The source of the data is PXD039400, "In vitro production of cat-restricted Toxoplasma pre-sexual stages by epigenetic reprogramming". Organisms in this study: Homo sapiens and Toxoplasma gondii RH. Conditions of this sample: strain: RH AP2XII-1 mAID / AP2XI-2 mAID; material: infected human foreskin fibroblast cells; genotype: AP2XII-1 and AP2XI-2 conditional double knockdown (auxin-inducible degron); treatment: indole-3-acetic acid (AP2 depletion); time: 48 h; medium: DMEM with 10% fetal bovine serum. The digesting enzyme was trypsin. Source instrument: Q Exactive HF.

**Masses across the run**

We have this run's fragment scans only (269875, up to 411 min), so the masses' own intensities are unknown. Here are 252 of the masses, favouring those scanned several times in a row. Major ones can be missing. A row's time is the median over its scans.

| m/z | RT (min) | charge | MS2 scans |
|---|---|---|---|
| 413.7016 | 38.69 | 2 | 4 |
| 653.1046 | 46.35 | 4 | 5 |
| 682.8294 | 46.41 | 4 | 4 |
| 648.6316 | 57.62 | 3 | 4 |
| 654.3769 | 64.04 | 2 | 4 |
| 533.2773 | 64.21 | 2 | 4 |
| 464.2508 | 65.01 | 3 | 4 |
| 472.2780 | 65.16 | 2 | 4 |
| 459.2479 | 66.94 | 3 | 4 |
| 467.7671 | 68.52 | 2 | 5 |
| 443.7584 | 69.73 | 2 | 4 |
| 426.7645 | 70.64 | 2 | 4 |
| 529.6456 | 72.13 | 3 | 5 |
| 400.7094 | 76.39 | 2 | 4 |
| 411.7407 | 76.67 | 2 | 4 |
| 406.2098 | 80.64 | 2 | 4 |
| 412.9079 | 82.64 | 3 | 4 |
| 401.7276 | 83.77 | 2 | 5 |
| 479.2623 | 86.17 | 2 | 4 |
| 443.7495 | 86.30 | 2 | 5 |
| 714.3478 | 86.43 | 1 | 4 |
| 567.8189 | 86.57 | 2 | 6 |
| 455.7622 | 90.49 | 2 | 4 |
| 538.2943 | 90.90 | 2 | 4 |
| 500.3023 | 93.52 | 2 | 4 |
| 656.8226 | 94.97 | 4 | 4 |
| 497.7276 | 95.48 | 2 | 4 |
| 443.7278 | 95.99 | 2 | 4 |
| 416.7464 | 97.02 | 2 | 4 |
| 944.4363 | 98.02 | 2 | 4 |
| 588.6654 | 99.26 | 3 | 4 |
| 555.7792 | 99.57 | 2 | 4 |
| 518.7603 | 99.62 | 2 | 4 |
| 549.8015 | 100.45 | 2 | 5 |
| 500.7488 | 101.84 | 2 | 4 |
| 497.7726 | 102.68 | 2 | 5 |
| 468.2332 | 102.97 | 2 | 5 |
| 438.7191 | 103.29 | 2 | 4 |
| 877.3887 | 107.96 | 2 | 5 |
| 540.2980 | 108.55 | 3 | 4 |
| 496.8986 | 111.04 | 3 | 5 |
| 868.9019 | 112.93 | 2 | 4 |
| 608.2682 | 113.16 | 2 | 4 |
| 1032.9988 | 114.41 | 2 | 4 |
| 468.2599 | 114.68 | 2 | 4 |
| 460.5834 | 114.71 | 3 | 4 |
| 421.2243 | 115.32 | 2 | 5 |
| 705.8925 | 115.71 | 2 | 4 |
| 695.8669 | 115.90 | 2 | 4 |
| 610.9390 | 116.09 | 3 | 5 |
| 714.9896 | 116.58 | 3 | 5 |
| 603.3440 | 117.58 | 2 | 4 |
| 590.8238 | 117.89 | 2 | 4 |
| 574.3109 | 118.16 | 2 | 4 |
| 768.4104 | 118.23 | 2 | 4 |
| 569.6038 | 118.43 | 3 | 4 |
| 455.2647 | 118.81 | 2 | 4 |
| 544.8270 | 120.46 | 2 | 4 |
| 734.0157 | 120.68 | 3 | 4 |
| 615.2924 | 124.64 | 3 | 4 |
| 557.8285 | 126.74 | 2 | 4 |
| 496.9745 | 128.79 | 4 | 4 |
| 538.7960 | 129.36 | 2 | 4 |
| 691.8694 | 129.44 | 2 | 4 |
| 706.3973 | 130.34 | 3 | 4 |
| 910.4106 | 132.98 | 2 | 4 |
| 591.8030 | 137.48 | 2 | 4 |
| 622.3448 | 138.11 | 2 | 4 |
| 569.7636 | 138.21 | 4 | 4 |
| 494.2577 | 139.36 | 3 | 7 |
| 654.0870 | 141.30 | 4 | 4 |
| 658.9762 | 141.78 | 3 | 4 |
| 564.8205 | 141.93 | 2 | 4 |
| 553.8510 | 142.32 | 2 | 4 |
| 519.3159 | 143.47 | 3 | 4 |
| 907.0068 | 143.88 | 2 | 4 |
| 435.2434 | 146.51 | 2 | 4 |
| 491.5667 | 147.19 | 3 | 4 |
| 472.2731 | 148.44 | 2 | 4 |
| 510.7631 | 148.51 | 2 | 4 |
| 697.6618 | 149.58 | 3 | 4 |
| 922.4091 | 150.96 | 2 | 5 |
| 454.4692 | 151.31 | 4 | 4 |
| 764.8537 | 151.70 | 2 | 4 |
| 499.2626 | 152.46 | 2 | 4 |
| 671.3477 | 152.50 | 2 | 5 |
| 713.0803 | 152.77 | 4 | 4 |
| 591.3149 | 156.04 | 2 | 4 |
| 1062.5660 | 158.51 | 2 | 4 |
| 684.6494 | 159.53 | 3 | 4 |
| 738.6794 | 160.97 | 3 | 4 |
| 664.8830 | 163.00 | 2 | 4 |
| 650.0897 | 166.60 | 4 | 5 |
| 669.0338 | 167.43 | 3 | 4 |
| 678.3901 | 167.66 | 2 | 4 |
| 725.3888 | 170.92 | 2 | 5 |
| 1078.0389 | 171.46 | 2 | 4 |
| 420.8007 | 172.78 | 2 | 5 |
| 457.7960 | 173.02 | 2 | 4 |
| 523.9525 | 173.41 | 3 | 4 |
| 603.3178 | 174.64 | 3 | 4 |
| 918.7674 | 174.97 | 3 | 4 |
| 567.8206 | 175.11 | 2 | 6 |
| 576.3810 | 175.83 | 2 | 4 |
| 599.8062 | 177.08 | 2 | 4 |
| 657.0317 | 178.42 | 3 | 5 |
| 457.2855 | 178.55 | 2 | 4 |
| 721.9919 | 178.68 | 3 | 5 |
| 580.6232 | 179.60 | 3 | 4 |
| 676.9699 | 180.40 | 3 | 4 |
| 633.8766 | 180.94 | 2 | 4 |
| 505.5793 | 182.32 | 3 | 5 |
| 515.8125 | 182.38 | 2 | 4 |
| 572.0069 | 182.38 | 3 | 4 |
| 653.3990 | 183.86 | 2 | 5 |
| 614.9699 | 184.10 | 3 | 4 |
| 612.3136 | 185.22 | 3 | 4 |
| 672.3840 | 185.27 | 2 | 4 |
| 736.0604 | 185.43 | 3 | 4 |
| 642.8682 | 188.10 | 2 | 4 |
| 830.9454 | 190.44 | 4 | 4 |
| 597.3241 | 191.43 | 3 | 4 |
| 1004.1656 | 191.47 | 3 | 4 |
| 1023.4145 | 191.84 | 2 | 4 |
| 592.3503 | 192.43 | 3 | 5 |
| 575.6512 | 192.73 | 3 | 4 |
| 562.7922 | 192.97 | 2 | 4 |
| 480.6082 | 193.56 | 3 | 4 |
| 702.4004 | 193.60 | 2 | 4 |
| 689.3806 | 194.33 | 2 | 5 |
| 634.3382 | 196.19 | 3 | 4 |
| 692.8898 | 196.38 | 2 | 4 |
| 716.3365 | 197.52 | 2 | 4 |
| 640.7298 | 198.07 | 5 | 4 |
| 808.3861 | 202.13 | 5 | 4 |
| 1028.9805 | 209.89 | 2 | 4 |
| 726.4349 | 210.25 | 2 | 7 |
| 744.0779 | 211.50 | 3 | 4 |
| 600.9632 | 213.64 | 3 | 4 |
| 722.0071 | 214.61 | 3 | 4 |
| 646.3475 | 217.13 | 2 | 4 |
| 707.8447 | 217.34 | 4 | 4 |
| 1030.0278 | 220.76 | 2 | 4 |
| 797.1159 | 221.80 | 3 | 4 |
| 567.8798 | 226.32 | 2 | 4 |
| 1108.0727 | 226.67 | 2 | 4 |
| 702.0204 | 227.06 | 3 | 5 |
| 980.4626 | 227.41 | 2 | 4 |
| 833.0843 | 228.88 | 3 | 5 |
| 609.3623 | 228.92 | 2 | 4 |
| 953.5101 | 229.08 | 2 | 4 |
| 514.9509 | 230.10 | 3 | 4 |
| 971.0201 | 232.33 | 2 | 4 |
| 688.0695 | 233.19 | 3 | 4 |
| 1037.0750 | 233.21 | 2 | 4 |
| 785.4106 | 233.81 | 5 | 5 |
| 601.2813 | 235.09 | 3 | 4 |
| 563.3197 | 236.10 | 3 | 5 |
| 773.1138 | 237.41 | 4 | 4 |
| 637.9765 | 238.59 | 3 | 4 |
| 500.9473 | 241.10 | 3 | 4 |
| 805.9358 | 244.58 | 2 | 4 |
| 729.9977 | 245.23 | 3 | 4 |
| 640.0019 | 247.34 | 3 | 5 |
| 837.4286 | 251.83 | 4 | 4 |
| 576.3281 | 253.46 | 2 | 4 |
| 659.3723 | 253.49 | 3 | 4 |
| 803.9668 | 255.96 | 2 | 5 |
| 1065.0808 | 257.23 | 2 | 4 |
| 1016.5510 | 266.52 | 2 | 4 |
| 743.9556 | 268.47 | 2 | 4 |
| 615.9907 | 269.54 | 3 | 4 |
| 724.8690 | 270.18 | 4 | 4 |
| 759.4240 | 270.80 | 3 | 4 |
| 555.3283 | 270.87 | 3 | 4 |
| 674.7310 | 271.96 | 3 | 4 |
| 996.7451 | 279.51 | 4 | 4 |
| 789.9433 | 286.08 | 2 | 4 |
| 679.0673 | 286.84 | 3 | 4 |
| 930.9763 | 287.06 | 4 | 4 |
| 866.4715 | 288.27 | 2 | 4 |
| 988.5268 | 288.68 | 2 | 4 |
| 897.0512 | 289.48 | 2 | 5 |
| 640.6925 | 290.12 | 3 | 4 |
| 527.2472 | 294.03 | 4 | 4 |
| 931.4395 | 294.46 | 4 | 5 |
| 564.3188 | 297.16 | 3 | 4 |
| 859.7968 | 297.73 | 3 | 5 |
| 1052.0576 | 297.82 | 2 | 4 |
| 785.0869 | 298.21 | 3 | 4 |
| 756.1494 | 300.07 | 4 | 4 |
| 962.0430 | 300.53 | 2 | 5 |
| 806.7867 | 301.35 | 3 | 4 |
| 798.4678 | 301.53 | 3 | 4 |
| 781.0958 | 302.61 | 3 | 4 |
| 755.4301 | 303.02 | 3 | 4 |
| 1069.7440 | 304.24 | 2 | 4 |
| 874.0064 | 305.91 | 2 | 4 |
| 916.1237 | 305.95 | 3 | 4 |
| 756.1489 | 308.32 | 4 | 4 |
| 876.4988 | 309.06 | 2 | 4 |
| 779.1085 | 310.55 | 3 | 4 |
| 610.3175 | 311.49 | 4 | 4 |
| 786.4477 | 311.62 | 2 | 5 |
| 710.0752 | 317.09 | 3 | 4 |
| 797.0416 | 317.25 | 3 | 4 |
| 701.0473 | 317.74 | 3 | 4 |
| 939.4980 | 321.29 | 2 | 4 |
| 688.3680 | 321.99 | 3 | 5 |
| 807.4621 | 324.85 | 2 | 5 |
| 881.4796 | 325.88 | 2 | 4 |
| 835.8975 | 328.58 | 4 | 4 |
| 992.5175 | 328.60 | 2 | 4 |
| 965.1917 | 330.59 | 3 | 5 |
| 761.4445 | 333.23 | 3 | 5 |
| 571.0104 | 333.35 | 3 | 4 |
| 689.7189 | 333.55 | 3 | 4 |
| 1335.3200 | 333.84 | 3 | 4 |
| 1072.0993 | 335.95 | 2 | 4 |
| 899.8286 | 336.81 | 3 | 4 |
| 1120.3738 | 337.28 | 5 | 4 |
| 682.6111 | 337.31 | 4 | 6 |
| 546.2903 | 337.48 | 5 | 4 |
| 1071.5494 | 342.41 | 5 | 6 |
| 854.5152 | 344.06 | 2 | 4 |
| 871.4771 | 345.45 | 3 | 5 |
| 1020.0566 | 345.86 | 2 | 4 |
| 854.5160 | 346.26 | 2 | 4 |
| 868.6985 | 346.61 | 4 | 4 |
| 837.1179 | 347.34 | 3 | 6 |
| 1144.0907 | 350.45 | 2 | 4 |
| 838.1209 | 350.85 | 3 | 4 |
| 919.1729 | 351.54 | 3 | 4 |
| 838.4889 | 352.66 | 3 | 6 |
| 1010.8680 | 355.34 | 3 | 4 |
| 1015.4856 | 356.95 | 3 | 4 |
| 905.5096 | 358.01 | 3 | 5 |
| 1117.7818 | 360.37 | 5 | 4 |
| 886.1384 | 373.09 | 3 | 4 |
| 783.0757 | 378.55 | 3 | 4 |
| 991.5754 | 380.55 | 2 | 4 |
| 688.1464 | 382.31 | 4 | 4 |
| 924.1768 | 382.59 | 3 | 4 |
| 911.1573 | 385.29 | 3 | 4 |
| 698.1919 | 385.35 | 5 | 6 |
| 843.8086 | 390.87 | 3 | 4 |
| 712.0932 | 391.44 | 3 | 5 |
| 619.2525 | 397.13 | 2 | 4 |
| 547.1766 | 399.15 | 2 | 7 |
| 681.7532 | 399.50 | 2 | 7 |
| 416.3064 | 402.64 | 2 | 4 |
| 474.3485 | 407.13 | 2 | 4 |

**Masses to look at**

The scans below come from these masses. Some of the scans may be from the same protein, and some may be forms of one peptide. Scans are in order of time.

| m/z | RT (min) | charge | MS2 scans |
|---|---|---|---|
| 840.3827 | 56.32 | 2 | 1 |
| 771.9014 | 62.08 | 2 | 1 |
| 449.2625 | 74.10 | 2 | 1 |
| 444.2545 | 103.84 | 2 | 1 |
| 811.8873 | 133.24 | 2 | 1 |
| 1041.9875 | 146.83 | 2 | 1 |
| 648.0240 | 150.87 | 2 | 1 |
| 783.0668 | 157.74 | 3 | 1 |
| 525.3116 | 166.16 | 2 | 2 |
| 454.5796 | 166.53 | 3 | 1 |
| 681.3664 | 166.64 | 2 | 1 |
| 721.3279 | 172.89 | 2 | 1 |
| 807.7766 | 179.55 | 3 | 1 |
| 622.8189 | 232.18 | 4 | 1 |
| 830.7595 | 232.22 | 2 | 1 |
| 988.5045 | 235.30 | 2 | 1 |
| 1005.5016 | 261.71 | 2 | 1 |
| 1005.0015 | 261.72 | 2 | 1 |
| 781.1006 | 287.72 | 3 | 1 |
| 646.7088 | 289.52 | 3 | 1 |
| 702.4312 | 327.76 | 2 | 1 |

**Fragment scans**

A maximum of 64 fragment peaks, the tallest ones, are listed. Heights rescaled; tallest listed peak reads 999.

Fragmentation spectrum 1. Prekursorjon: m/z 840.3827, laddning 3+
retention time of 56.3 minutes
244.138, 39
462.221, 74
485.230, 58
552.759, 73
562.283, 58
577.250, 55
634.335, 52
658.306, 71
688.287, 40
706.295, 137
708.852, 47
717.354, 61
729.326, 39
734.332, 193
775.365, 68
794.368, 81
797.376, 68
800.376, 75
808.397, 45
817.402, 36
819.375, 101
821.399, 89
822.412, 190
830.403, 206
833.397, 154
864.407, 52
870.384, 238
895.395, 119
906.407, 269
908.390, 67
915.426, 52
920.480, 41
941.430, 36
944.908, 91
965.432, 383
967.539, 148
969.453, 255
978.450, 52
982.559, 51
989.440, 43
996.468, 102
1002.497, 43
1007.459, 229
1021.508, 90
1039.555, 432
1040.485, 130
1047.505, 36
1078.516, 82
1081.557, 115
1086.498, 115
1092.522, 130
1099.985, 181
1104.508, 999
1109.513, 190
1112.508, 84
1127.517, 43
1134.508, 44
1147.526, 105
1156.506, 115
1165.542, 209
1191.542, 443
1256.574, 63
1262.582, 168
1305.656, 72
Possible identities:
- SEDKPTPDVASEASPTSIEDGEEK at M+1 0.99
From: Putative transporter/permease protein (BN1205_086260, B9Q1W2, Toxoplasma gondii)
Annotation:
  462.221 y4
  485.230 b9++
  552.759 y10++
  577.250 y5
  658.306 b6
  688.287 y6-H2O
  706.295 y6
  819.375 y7
  870.384 b8
  906.407 y8
  969.453 b9
  989.440 y9-H2O
  1007.459 y9
  1040.485 b10
  1086.498 y10-H2O
  1104.508 y10
  1109.513 b11-H2O
  1127.517 b11
  1191.542 y11
  1256.574 b12
  1262.582 y12

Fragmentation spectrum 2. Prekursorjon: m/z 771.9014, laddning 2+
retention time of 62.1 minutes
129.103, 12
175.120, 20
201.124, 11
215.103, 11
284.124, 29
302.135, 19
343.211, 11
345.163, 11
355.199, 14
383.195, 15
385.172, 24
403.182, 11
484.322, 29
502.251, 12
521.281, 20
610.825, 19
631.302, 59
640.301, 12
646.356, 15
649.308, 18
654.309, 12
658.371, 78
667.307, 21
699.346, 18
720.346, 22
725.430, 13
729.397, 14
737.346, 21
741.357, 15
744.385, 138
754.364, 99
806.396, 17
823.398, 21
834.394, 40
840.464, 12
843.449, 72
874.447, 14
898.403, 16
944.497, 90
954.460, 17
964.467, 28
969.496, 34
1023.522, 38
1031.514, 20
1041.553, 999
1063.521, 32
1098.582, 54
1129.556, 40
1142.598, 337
Possible identities:
- VDSVTPTVIC[+57.0215]QPAR 0.99
From: Cysteine repeat modular protein A (TGRH88_069420, A0A7J6K144, Toxoplasma gondii)
Annotation:
  175.120 y1
  201.124 internal-VT
  215.103 b2
  284.124 b3-H2O
  302.135 b3
  343.211 y3
  383.195 b4-H2O
  403.182 internal-DSVT
  502.251 b5
  521.281 y9++
  631.302 y5
  699.346 internal-PTVIC[+57.0215]Q
  744.385 y6
  843.449 y7
  944.497 y8
  1041.553 y9
  1142.598 y10

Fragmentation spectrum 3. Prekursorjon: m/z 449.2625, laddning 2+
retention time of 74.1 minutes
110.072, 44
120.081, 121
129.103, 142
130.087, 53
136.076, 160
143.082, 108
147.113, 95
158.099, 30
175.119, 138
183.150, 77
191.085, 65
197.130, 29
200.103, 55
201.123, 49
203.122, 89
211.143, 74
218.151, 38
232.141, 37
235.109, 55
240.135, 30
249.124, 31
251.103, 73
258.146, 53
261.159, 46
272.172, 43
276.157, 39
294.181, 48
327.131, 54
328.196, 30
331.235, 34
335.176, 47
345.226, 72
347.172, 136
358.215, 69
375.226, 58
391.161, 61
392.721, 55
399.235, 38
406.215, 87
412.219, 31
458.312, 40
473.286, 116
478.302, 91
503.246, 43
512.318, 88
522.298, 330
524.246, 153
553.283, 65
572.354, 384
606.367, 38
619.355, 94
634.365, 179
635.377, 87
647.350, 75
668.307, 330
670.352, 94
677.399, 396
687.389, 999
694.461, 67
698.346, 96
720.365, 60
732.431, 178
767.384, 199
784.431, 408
Possible identities:
- LPDNILGR 0.99
From: Cysteine repeat modular protein A (TGRH88_069420, A0A7J6K144, Toxoplasma gondii)
Annotation:
  175.119 y1
  183.150 a2
  211.143 b2
  232.141 y2
  327.131 internal-PDN
  328.196 y3-NH3
  345.226 y3
  392.721 y7++
  458.312 y4
  572.354 y5
  670.352 y6-NH3
  784.431 y7

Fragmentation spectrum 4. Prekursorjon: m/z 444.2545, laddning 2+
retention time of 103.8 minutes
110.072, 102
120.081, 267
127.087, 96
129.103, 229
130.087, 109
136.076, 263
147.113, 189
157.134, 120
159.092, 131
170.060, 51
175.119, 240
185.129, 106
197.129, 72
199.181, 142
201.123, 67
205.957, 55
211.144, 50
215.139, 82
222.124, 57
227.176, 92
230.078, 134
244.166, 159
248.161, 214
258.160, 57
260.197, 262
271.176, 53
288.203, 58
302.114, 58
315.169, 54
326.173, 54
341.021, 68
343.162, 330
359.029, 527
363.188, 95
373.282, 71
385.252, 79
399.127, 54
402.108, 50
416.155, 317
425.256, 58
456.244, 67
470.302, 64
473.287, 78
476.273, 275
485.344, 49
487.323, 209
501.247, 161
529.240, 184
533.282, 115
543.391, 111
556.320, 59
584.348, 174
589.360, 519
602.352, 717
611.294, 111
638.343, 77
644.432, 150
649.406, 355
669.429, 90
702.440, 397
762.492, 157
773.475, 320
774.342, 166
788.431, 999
Possible identities:
- VWDNLLK 0.95
From: TPR domain-containing protein (BN1205_083045, V4Z0B6, Toxoplasma gondii)
Annotation:
  129.103 y1-H2O
  130.087 y1-NH3
  147.113 y1
  159.092 Imm-W
  244.166 y4++
  258.160 a2
  260.197 y2
  343.162 internal-DNL
  373.282 y3
  416.155 internal-WDN
  456.244 internal-DNLL
  470.302 y4-NH3
  487.323 y4
  529.240 internal-WDNL
  602.352 y5
  788.431 y6
Probable second peptide in the scan: LAILLDTK [z=2] - b2 185.129, y2 248.161, y3 363.188, y4 476.273, y5 589.360, y6 702.440, y7 773.475

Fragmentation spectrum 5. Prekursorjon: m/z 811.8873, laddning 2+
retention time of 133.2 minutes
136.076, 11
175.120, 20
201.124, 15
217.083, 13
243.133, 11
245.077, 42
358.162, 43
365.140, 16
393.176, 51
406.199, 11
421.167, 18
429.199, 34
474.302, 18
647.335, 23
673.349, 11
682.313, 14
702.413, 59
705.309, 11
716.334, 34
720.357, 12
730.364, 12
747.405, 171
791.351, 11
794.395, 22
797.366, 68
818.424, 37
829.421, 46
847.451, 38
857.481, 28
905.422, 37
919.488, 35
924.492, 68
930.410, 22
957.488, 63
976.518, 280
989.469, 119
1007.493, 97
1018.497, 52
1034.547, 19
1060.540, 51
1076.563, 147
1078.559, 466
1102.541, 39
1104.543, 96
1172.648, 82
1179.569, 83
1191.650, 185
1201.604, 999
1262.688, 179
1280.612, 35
Possible identities:
- DINTTAC[+57.0215]SLTEELR 0.90
From: TPR domain-containing protein (BN1205_083045, V4Z0B6, Toxoplasma gondii)
Annotation:
  175.120 y1
  201.124 a2
  647.335 y5
  847.451 y7
  989.469 y8-H2O
  1007.493 y8
  1179.569 y10
  1280.612 y11

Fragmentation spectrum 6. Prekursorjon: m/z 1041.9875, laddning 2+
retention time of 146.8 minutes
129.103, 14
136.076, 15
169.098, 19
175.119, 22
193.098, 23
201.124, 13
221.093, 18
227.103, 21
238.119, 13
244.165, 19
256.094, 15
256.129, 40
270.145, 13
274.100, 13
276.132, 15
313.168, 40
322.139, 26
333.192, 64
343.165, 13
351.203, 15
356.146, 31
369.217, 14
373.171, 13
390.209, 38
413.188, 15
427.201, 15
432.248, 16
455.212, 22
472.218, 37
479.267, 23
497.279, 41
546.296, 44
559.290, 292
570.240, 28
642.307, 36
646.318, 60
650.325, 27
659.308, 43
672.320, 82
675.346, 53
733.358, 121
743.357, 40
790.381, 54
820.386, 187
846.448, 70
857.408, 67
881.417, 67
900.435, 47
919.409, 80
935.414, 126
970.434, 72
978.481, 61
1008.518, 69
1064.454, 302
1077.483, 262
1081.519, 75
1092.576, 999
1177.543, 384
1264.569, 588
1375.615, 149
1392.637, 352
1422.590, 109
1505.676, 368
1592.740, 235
Possible identities:
- GYTPASLQSLEDSSSPEWK at M+1 0.99
From: Cysteine repeat modular protein A (TGRH88_069420, A0A7J6K144, Toxoplasma gondii)
Annotation:
  129.103 y1-H2O
  136.076 Imm-Y
  169.098 internal-PA
  193.098 a2
  201.124 internal-SL
  221.093 b2
  227.103 internal-PE
  238.119 internal-PAS-H2O
  256.129 internal-PAS
  270.145 internal-TPA
  322.139 b3
  333.192 y2
  369.217 internal-PASL
  472.218 b5-H2O
  559.290 y4
  646.318 y5
  733.358 y6
  820.386 y7
  935.414 y8
  1064.454 y9
  1177.543 y10
  1264.569 y11
  1375.615 y12-NH3
  1392.637 y12
  1505.676 b15-H2O
  1592.740 y14

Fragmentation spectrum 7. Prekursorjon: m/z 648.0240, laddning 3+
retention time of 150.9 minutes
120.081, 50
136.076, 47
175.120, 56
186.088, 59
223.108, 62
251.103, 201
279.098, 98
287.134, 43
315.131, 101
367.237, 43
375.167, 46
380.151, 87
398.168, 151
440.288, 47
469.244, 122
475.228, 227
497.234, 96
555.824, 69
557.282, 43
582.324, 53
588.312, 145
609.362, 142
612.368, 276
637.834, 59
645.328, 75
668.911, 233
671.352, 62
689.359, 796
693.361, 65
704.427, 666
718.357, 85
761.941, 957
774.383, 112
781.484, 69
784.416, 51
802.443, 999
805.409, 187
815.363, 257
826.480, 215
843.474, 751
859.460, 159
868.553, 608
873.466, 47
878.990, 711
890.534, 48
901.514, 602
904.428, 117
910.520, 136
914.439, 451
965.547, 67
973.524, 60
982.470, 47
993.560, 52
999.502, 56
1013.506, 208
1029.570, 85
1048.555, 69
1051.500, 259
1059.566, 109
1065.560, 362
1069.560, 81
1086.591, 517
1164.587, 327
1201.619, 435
Possible identities:
- ANAYDAILQRPQIEALR 0.99
From: TPR domain-containing protein (BN1205_083045, V4Z0B6, Toxoplasma gondii)
Annotation:
  136.076 Imm-Y
  175.120 y1
  186.088 b2
  555.824 y9++
  612.368 y10++
  668.911 y11++
  671.352 b12++
  704.427 y12++
  761.941 y13++
  826.480 y7
  843.474 y14++
  878.990 y15++
  965.547 y8-NH3

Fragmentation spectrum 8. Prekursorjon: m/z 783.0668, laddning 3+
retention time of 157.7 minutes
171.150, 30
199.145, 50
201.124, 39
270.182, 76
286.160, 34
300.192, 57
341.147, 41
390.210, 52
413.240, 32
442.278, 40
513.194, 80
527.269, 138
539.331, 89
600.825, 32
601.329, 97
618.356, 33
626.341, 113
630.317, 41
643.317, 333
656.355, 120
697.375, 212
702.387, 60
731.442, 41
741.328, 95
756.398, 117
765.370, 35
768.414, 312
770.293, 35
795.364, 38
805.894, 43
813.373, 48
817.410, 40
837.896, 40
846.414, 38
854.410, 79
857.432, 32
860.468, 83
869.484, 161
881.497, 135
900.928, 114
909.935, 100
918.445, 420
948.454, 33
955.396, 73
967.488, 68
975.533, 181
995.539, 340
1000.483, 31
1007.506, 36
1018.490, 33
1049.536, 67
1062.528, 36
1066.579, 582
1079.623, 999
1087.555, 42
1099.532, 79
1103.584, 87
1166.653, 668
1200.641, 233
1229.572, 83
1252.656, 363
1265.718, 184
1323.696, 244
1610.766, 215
Possible identities:
- VVALEPQDGDAWANLAAVHSQR 0.99
From: TPR domain-containing protein (BN1205_083045, V4Z0B6, Toxoplasma gondii)
Annotation:
  171.150 a2
  199.145 b2
  270.182 b3
  341.147 internal-PQD
  390.210 y3
  413.240 internal-VALE
  513.194 internal-PQDGD
  527.269 y4
  626.341 y5
  697.375 y6
  768.414 y7
  805.894 y15++
  881.497 y8
  909.935 y17-NH3++
  918.445 y17++
  995.539 y9
  1066.579 y10
  1252.656 y11
  1323.696 y12
  1610.766 y15
Probable second peptide in the scan: SIVVSPILIPENQR [z=2] - b2 201.124, b3 300.192, y5 643.317, y6 756.398, y7 869.484, y9 1079.623, y10 1166.653, y11 1265.718

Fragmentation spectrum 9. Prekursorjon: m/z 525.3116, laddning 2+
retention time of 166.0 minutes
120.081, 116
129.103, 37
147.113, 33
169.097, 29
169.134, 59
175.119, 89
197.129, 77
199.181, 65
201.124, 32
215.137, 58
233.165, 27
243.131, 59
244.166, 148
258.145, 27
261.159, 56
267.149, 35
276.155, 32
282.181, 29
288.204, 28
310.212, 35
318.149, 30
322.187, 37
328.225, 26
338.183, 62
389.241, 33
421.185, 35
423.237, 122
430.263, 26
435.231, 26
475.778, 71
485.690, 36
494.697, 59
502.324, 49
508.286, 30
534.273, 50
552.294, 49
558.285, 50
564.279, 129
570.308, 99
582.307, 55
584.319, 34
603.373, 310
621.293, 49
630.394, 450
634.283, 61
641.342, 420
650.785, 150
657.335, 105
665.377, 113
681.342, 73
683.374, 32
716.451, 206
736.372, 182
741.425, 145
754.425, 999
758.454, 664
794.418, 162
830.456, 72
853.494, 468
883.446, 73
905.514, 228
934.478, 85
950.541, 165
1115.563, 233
Possible identities:
- VPVIGYVFR 0.99
From: Cysteine repeat modular protein A (TGRH88_069420, A0A7J6K144, Toxoplasma gondii)
Annotation:
  120.081 Imm-F
  169.134 a2
  175.119 y1
  197.129 b2
  310.212 internal-PVI
  322.187 y2
  475.778 y8++
  584.319 y4
  641.342 y5
  754.425 y6
  853.494 y7
  950.541 y8

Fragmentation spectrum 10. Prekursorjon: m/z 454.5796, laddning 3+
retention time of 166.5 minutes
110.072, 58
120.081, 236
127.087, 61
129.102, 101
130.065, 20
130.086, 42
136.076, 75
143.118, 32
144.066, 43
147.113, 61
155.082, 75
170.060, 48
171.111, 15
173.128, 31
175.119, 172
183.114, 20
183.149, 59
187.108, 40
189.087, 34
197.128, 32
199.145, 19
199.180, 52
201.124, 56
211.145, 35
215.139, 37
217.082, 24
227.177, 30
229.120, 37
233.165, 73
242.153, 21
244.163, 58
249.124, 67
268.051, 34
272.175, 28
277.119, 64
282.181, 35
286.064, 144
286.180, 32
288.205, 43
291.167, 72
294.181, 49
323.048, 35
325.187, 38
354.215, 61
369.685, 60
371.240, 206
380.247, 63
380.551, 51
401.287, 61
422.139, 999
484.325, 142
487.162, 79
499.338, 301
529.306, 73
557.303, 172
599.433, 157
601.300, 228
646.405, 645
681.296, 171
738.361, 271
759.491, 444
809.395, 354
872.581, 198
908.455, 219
Possible identities:
- GPISVVAHYFSGK 0.99
From: Cysteine repeat modular protein A (TGRH88_069420, A0A7J6K144, Toxoplasma gondii)
Annotation:
  110.072 Imm-H
  120.081 Imm-F
  127.087 a2
  129.102 y1-H2O
  130.086 y1-NH3
  136.076 Imm-Y
  147.113 y1
  155.082 b2
  187.108 y2-NH3
  291.167 y3
  369.685 y6++
  601.300 y5
  738.361 y6
  809.395 y7

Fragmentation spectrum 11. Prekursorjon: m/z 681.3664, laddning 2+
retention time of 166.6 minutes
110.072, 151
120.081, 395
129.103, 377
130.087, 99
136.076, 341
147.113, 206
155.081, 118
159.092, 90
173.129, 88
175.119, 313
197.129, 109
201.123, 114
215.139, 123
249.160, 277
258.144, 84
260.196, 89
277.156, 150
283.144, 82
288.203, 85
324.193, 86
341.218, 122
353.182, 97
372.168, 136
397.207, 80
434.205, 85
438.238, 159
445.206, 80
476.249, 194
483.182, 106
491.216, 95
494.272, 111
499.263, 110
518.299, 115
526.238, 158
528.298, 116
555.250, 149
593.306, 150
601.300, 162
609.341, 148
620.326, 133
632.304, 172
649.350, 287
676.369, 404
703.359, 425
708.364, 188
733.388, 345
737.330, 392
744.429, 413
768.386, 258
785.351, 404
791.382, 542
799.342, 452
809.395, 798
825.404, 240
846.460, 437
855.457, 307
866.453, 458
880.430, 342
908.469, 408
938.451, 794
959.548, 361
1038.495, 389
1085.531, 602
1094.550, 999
Same neutral mass as scan 10, in a different charge state and at about the same time. Recurring here: scan 10's b2, y1, y5 and y7.
Possible identities:
- GPISVVAHYFSGK 0.99
From: Cysteine repeat modular protein A (TGRH88_069420, A0A7J6K144, Toxoplasma gondii)
Annotation:
  110.072 Imm-H
  120.081 Imm-F
  129.103 y1-H2O
  130.087 y1-NH3
  136.076 Imm-Y
  147.113 y1
  155.081 b2
  372.168 internal-AHY
  438.238 y4
  601.300 y5
  791.382 y7-H2O
  809.395 y7
  908.469 y8
  1094.550 y10

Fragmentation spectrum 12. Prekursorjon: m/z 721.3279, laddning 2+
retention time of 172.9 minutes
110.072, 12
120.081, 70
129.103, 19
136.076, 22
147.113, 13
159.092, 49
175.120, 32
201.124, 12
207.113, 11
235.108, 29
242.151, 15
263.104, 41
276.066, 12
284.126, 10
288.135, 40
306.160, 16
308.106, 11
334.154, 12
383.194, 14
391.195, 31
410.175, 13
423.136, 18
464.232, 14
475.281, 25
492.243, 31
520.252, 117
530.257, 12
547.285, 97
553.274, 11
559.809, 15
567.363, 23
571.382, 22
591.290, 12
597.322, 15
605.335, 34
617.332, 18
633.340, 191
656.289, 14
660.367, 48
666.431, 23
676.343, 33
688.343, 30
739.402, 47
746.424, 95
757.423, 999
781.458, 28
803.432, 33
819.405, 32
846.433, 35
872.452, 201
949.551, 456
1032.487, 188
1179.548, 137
Possible identities:
- FDFC[+57.0215]DPLGVSER 0.99
From: Cysteine repeat modular protein A (TGRH88_069420, A0A7J6K144, Toxoplasma gondii)
Annotation:
  120.081 Imm-F
  175.120 y1
  235.108 a2
  263.104 b2
  276.066 internal-C[+57.0215]D
  308.106 internal-FC[+57.0215]
  383.194 internal-DPLG
  391.195 y3
  410.175 b3
  423.136 internal-DFC[+57.0215]
  530.257 y5-NH3
  547.285 y5
  660.367 y6
  757.423 y7
  872.452 y8
  1032.487 y9
  1179.548 y10
Probable second peptide in the scan: ASFWPADVHIIGK [z=2] - y1 147.113, y5 567.363, y6 666.431, y7 781.458, y9 949.551

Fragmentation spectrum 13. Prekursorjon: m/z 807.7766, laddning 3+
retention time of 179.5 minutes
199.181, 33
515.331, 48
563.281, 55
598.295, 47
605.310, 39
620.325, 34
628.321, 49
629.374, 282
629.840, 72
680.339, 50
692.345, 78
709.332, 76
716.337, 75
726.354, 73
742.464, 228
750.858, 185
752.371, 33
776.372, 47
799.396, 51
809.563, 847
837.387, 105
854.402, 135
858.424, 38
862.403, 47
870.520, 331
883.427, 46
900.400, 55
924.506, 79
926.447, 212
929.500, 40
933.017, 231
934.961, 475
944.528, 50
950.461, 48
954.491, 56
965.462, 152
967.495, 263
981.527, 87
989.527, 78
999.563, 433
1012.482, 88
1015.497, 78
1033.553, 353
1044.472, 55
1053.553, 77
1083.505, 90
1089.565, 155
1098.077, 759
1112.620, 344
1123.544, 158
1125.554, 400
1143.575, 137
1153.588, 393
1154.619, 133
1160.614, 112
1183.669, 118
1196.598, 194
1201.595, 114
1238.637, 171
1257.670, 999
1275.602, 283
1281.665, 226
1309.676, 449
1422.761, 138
Possible identities:
- ILESNPARDELALEQLNAVAVR 0.99
From: TPR domain-containing protein (BN1205_083045, V4Z0B6, Toxoplasma gondii)
Annotation:
  199.181 a2
  515.331 y5
  563.281 b10++
  629.374 y6
  742.464 y7
  870.520 y8
  924.506 y17-NH3++
  933.017 y17++
  981.527 y18-NH3++
  999.563 y9
  1033.553 y19++
  1089.565 y20-NH3++
  1098.077 y20++
  1125.554 b10
  1154.619 y21++
  1238.637 b11
  1309.676 b12
  1422.761 b13

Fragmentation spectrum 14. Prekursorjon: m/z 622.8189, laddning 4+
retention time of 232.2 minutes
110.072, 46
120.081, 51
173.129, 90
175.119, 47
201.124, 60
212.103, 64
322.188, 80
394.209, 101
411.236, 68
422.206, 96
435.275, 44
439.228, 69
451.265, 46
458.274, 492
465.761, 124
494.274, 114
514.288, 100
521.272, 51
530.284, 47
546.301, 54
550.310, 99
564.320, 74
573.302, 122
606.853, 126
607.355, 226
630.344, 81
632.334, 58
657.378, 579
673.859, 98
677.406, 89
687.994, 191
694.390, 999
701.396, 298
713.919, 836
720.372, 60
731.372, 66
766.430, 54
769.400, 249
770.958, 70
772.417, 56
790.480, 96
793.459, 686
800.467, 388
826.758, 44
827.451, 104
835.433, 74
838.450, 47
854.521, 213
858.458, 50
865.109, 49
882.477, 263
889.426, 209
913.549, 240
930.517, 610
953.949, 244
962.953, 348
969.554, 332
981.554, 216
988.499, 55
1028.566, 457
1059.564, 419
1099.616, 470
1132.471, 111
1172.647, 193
Possible identities:
- LSLLHFSDDNSSLEHVSLATFR 0.99
From: Cysteine repeat modular protein A (TGRH88_069420, A0A7J6K144, Toxoplasma gondii)
Annotation:
  110.072 Imm-H
  120.081 Imm-F
  173.129 a2
  175.119 y1
  201.124 b2
  322.188 y2
  451.265 internal-SLLH
  465.761 y8++
  494.274 y4
  530.284 y9++
  607.355 y5
  630.344 y11++
  673.859 y12++
  687.994 y18+++
  694.390 y6
  793.459 y7
  889.426 y16++
  930.517 y8
  953.949 y17-H2O++
  962.953 y17++
  1059.564 y9
  1172.647 y10
Probable second peptide in the scan: GGPNIITLADIVKDPVSR [z=3] - b3 212.103, b5 439.228, y4 458.274, y5 573.302, y6 701.396, y7 800.467, y8 913.549, y10 1099.616

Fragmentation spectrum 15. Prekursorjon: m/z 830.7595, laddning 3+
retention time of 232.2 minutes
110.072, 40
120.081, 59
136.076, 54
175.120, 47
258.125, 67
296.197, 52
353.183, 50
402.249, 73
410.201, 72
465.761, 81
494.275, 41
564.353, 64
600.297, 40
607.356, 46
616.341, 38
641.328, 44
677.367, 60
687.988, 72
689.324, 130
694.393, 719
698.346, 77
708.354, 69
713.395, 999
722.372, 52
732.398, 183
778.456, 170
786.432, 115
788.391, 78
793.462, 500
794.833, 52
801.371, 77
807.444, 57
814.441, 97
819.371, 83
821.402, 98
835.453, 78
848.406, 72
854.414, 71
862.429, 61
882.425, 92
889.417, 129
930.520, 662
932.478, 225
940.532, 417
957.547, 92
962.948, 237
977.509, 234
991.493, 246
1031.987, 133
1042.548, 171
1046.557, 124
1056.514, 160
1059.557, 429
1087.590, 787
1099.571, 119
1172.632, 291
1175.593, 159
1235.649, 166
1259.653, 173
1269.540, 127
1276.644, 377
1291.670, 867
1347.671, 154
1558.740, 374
Possible identities:
- LSLLHFSDDNSSLEHVSLATFR at M+2 0.99
From: Cysteine repeat modular protein A (TGRH88_069420, A0A7J6K144, Toxoplasma gondii)
Annotation:
  110.072 Imm-H
  120.081 Imm-F
  175.120 y1
  296.197 b3-H2O
  465.761 y8++
  494.275 y4
  564.353 b5
  607.356 y5
  677.367 y6-NH3
  694.393 y6
  722.372 y13-NH3++
  788.391 y14++
  793.462 y7
  848.406 b15++
  889.417 y16++
  930.520 y8
  962.948 y17++
  1042.548 y9-NH3
  1059.557 y9
  1172.632 y10
  1259.653 y11
  1558.740 b14

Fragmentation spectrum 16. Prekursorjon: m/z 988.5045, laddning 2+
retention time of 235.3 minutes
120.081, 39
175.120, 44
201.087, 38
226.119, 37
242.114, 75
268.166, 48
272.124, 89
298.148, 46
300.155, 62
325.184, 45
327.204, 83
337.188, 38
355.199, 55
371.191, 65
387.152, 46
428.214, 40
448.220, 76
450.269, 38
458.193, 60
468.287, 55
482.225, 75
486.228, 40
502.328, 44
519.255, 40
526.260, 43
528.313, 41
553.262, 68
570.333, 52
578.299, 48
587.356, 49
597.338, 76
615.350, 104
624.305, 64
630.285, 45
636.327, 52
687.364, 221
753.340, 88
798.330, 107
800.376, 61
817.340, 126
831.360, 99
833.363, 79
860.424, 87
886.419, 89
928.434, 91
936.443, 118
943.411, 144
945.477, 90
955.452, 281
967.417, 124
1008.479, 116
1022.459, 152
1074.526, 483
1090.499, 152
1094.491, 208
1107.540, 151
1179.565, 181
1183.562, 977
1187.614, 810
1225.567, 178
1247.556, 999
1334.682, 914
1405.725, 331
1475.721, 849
Possible identities:
- EAALDAAFLEEENALEIK 0.90
From: TPR domain-containing protein (BN1205_083045, V4Z0B6, Toxoplasma gondii)
Annotation:
  120.081 Imm-F
  201.087 b2
  272.124 b3
  300.155 internal-ALD
  371.191 internal-AALD
  428.214 internal-ENAL
  482.225 b5-H2O
  502.328 y4
  553.262 b6-H2O
  624.305 b7-H2O
  945.477 y8
  1074.526 y9
  1187.614 y10
  1334.682 y11
  1405.725 y12

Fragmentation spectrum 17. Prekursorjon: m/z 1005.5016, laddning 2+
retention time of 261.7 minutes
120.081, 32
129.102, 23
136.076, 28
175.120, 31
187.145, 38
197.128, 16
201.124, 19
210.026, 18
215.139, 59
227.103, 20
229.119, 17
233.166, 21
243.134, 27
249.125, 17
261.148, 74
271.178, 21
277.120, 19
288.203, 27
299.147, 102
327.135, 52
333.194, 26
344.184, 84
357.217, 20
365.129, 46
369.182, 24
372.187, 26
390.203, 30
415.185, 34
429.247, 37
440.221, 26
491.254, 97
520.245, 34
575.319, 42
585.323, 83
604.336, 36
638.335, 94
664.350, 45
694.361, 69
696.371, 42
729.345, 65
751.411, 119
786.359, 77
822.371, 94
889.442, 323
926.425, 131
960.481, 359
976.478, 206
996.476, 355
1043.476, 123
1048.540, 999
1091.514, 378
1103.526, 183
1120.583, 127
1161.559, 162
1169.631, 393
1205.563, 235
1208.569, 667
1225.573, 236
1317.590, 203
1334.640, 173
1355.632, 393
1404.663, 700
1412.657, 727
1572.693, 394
Possible identities:
- TLEFLAQNMADQAELWK at M+2 0.99
From: TPR domain-containing protein (BN1205_083045, V4Z0B6, Toxoplasma gondii)
Annotation:
  120.081 Imm-F
  129.102 y1-H2O
  187.145 a2
  197.128 b2-H2O
  215.139 b2
  333.194 y2
  344.184 b3
  390.203 internal-LEF
  429.247 y3-NH3
  491.254 b4
  575.319 y4
  604.336 b5
  889.442 y7
  960.481 y8
  1091.514 y9
  1205.563 y10
  1404.663 y12

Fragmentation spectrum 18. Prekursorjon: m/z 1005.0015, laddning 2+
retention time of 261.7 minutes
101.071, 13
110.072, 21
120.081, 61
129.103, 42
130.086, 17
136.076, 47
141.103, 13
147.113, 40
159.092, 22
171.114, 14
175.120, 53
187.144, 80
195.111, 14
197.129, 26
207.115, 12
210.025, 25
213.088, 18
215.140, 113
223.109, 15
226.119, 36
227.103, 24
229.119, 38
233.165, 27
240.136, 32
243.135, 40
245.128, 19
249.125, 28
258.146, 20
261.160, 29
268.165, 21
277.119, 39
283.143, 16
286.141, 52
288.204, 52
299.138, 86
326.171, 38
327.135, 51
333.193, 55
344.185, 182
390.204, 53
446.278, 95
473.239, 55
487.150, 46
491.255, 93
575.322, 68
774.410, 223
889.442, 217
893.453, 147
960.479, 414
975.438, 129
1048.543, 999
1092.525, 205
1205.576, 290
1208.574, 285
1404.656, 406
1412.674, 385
Possible identities:
- TLEFLAQNMADQAELWK at M+1 0.99
From: TPR domain-containing protein (BN1205_083045, V4Z0B6, Toxoplasma gondii)
Annotation:
  101.071 Imm-Q
  120.081 Imm-F
  129.103 y1-H2O
  130.086 y1-NH3
  147.113 y1
  159.092 Imm-W
  187.144 a2
  197.129 b2-H2O
  215.140 b2
  233.165 internal-FL-CO
  243.135 internal-LE
  249.125 internal-EF-CO
  261.160 internal-FL
  277.119 internal-EF
  326.171 b3-H2O
  333.193 y2
  344.185 b3
  390.204 internal-LEF
  446.278 y3
  473.239 b4-H2O
  491.255 b4
  575.322 y4
  774.410 y6
  889.442 y7
  960.479 y8
  1205.576 y10
  1404.656 y12

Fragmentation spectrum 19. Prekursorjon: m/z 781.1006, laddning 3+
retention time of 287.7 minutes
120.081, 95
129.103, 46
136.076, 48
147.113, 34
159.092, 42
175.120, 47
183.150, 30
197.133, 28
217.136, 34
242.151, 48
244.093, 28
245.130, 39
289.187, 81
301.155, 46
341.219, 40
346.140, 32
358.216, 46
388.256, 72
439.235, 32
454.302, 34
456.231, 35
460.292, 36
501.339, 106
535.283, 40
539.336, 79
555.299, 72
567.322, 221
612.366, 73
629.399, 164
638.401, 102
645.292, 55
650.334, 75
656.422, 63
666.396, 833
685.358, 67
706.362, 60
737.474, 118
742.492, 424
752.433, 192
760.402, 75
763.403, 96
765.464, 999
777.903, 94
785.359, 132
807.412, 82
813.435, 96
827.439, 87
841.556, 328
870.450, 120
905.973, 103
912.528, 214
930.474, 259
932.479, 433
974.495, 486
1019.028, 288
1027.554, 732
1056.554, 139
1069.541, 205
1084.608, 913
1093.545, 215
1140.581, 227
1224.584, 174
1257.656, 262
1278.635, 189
Possible identities:
- AREPIVVFDTENEVIQLVAAK 0.99
From: Cysteine repeat modular protein A (TGRH88_069420, A0A7J6K144, Toxoplasma gondii)
Annotation:
  120.081 Imm-F
  129.103 y1-H2O
  147.113 y1
  242.151 internal-IQ
  244.093 internal-EN
  289.187 y3
  341.219 internal-VIQ
  388.256 y4
  454.302 internal-VIQL
  501.339 y5
  567.322 b5
  612.366 y6-NH3
  629.399 y6
  638.401 a6
  666.396 b6
  742.492 y7
  765.464 b7
  841.556 y8
  912.528 b8
  1027.554 b9
  1257.656 b11

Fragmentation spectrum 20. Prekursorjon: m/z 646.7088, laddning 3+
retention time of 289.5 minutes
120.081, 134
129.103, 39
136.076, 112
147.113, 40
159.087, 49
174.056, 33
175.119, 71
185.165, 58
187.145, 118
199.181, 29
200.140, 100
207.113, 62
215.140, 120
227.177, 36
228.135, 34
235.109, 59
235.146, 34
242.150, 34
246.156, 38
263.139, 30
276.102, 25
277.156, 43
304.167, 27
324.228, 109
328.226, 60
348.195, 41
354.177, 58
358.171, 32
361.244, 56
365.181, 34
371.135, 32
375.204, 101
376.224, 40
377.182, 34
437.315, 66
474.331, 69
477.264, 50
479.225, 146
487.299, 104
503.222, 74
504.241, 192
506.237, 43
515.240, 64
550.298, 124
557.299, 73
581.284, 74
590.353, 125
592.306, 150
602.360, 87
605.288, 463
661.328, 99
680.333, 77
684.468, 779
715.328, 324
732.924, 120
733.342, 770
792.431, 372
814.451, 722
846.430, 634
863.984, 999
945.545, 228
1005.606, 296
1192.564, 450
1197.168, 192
Possible identities:
- TLIYVAEAASAYPLLLTK at M+1 0.85
From: Cysteine repeat modular protein A (TGRH88_069420, A0A7J6K144, Toxoplasma gondii)
Annotation:
  129.103 y1-H2O
  136.076 Imm-Y
  147.113 y1
  187.145 a2
  215.140 b2
  328.226 b3
  361.244 y3
  474.331 y4
  590.353 b5
  684.468 y6
  1005.606 y9

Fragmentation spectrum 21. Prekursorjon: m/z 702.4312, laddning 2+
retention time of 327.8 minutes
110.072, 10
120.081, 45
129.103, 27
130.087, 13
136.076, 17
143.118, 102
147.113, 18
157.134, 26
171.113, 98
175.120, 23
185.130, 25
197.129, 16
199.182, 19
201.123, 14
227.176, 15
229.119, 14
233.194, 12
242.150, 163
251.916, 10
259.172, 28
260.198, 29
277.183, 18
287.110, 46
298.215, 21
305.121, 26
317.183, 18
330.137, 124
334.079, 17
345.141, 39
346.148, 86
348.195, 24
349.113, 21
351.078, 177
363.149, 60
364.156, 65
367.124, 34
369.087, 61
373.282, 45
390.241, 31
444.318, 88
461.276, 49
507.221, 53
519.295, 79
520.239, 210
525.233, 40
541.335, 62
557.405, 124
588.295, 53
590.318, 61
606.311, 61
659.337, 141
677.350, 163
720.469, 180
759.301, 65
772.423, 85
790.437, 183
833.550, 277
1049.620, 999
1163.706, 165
Possible identities:
- GIALSELYLALLK 0.99
From: Cysteine repeat modular protein A (TGRH88_069420, A0A7J6K144, Toxoplasma gondii)
Annotation:
  129.103 y1-H2O
  130.087 y1-NH3
  136.076 Imm-Y
  143.118 a2
  147.113 y1
  157.134 internal-IA-CO
  171.113 b2
  185.130 internal-IA
  199.182 internal-LL-CO
  201.123 internal-LS
  227.176 internal-LL
  242.150 b3
  260.198 y2
  298.215 internal-IAL
  348.195 internal-YLA
  373.282 y3
  390.241 internal-LYL
  444.318 y4
  461.276 internal-LYLA
  557.405 y5
  720.469 y6
  833.550 y7
  1049.620 y9

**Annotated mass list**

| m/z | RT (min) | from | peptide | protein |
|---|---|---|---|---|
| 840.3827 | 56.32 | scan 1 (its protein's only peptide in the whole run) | SEDKPTPDVASEASPTSIEDGEEK at M+1 | Putative transporter/permease protein (B9Q1W2) (rests on one peptide) |
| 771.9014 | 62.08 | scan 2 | VDSVTPTVIC[+57.0215]QPAR | TGRH88_069420 |
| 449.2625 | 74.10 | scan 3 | LPDNILGR | TGRH88_069420 |
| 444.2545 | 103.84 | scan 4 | VWDNLLK | TPR domain-containing protein (V4Z0B6) |
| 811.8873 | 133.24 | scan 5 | DINTTAC[+57.0215]SLTEELR | TPR domain-containing protein (V4Z0B6) |
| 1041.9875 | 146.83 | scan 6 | GYTPASLQSLEDSSSPEWK at M+1 | TGRH88_069420 |
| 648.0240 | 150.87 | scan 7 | ANAYDAILQRPQIEALR | TPR domain-containing protein (V4Z0B6) |
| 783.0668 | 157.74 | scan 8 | VVALEPQDGDAWANLAAVHSQR | TPR domain-containing protein (V4Z0B6) |
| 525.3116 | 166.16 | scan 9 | VPVIGYVFR | TGRH88_069420 |
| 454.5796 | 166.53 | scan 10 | GPISVVAHYFSGK | TGRH88_069420 |
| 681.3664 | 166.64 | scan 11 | GPISVVAHYFSGK | TGRH88_069420 |
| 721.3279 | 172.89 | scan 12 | FDFC[+57.0215]DPLGVSER | TGRH88_069420 |
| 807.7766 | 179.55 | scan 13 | ILESNPARDELALEQLNAVAVR | TPR domain-containing protein (V4Z0B6) |
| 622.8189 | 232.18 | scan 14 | LSLLHFSDDNSSLEHVSLATFR | TGRH88_069420 |
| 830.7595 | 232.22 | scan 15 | LSLLHFSDDNSSLEHVSLATFR at M+2 | TGRH88_069420 |
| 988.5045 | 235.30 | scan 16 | EAALDAAFLEEENALEIK | TPR domain-containing protein (V4Z0B6) |
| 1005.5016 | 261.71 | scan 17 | TLEFLAQNMADQAELWK at M+2 | TPR domain-containing protein (V4Z0B6) |
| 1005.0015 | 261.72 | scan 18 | TLEFLAQNMADQAELWK at M+1 | TPR domain-containing protein (V4Z0B6) |
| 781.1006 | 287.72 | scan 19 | AREPIVVFDTENEVIQLVAAK | TGRH88_069420 |
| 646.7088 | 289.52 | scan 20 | TLIYVAEAASAYPLLLTK at M+1 | TGRH88_069420 |
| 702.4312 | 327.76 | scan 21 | GIALSELYLALLK | TGRH88_069420 |

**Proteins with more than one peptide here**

- Scans 2, 3, 6, 9, 10, 11, 12, 14, 15, 19, 20 and 21: 10 peptides of Cysteine repeat modular protein A (TGRH88_069420, A0A7J6K144, Toxoplasma gondii). These scans cover residues 477-484, 640-651, 1298-1328, 1355-1376, 1669-1687, 1820-1833, 2667-2675, 2686-2706 and 2915-2927 of its 3133 residues.
- Scans 4, 5, 7, 8, 13, 16, 17 and 18: 7 peptides of TPR domain-containing protein (BN1205_083045, V4Z0B6, Toxoplasma gondii). These scans cover residues 773-794, 822-839, 1048-1069, 1092-1098, 1230-1246, 1330-1343 and 1346-1362 of its 1383 residues.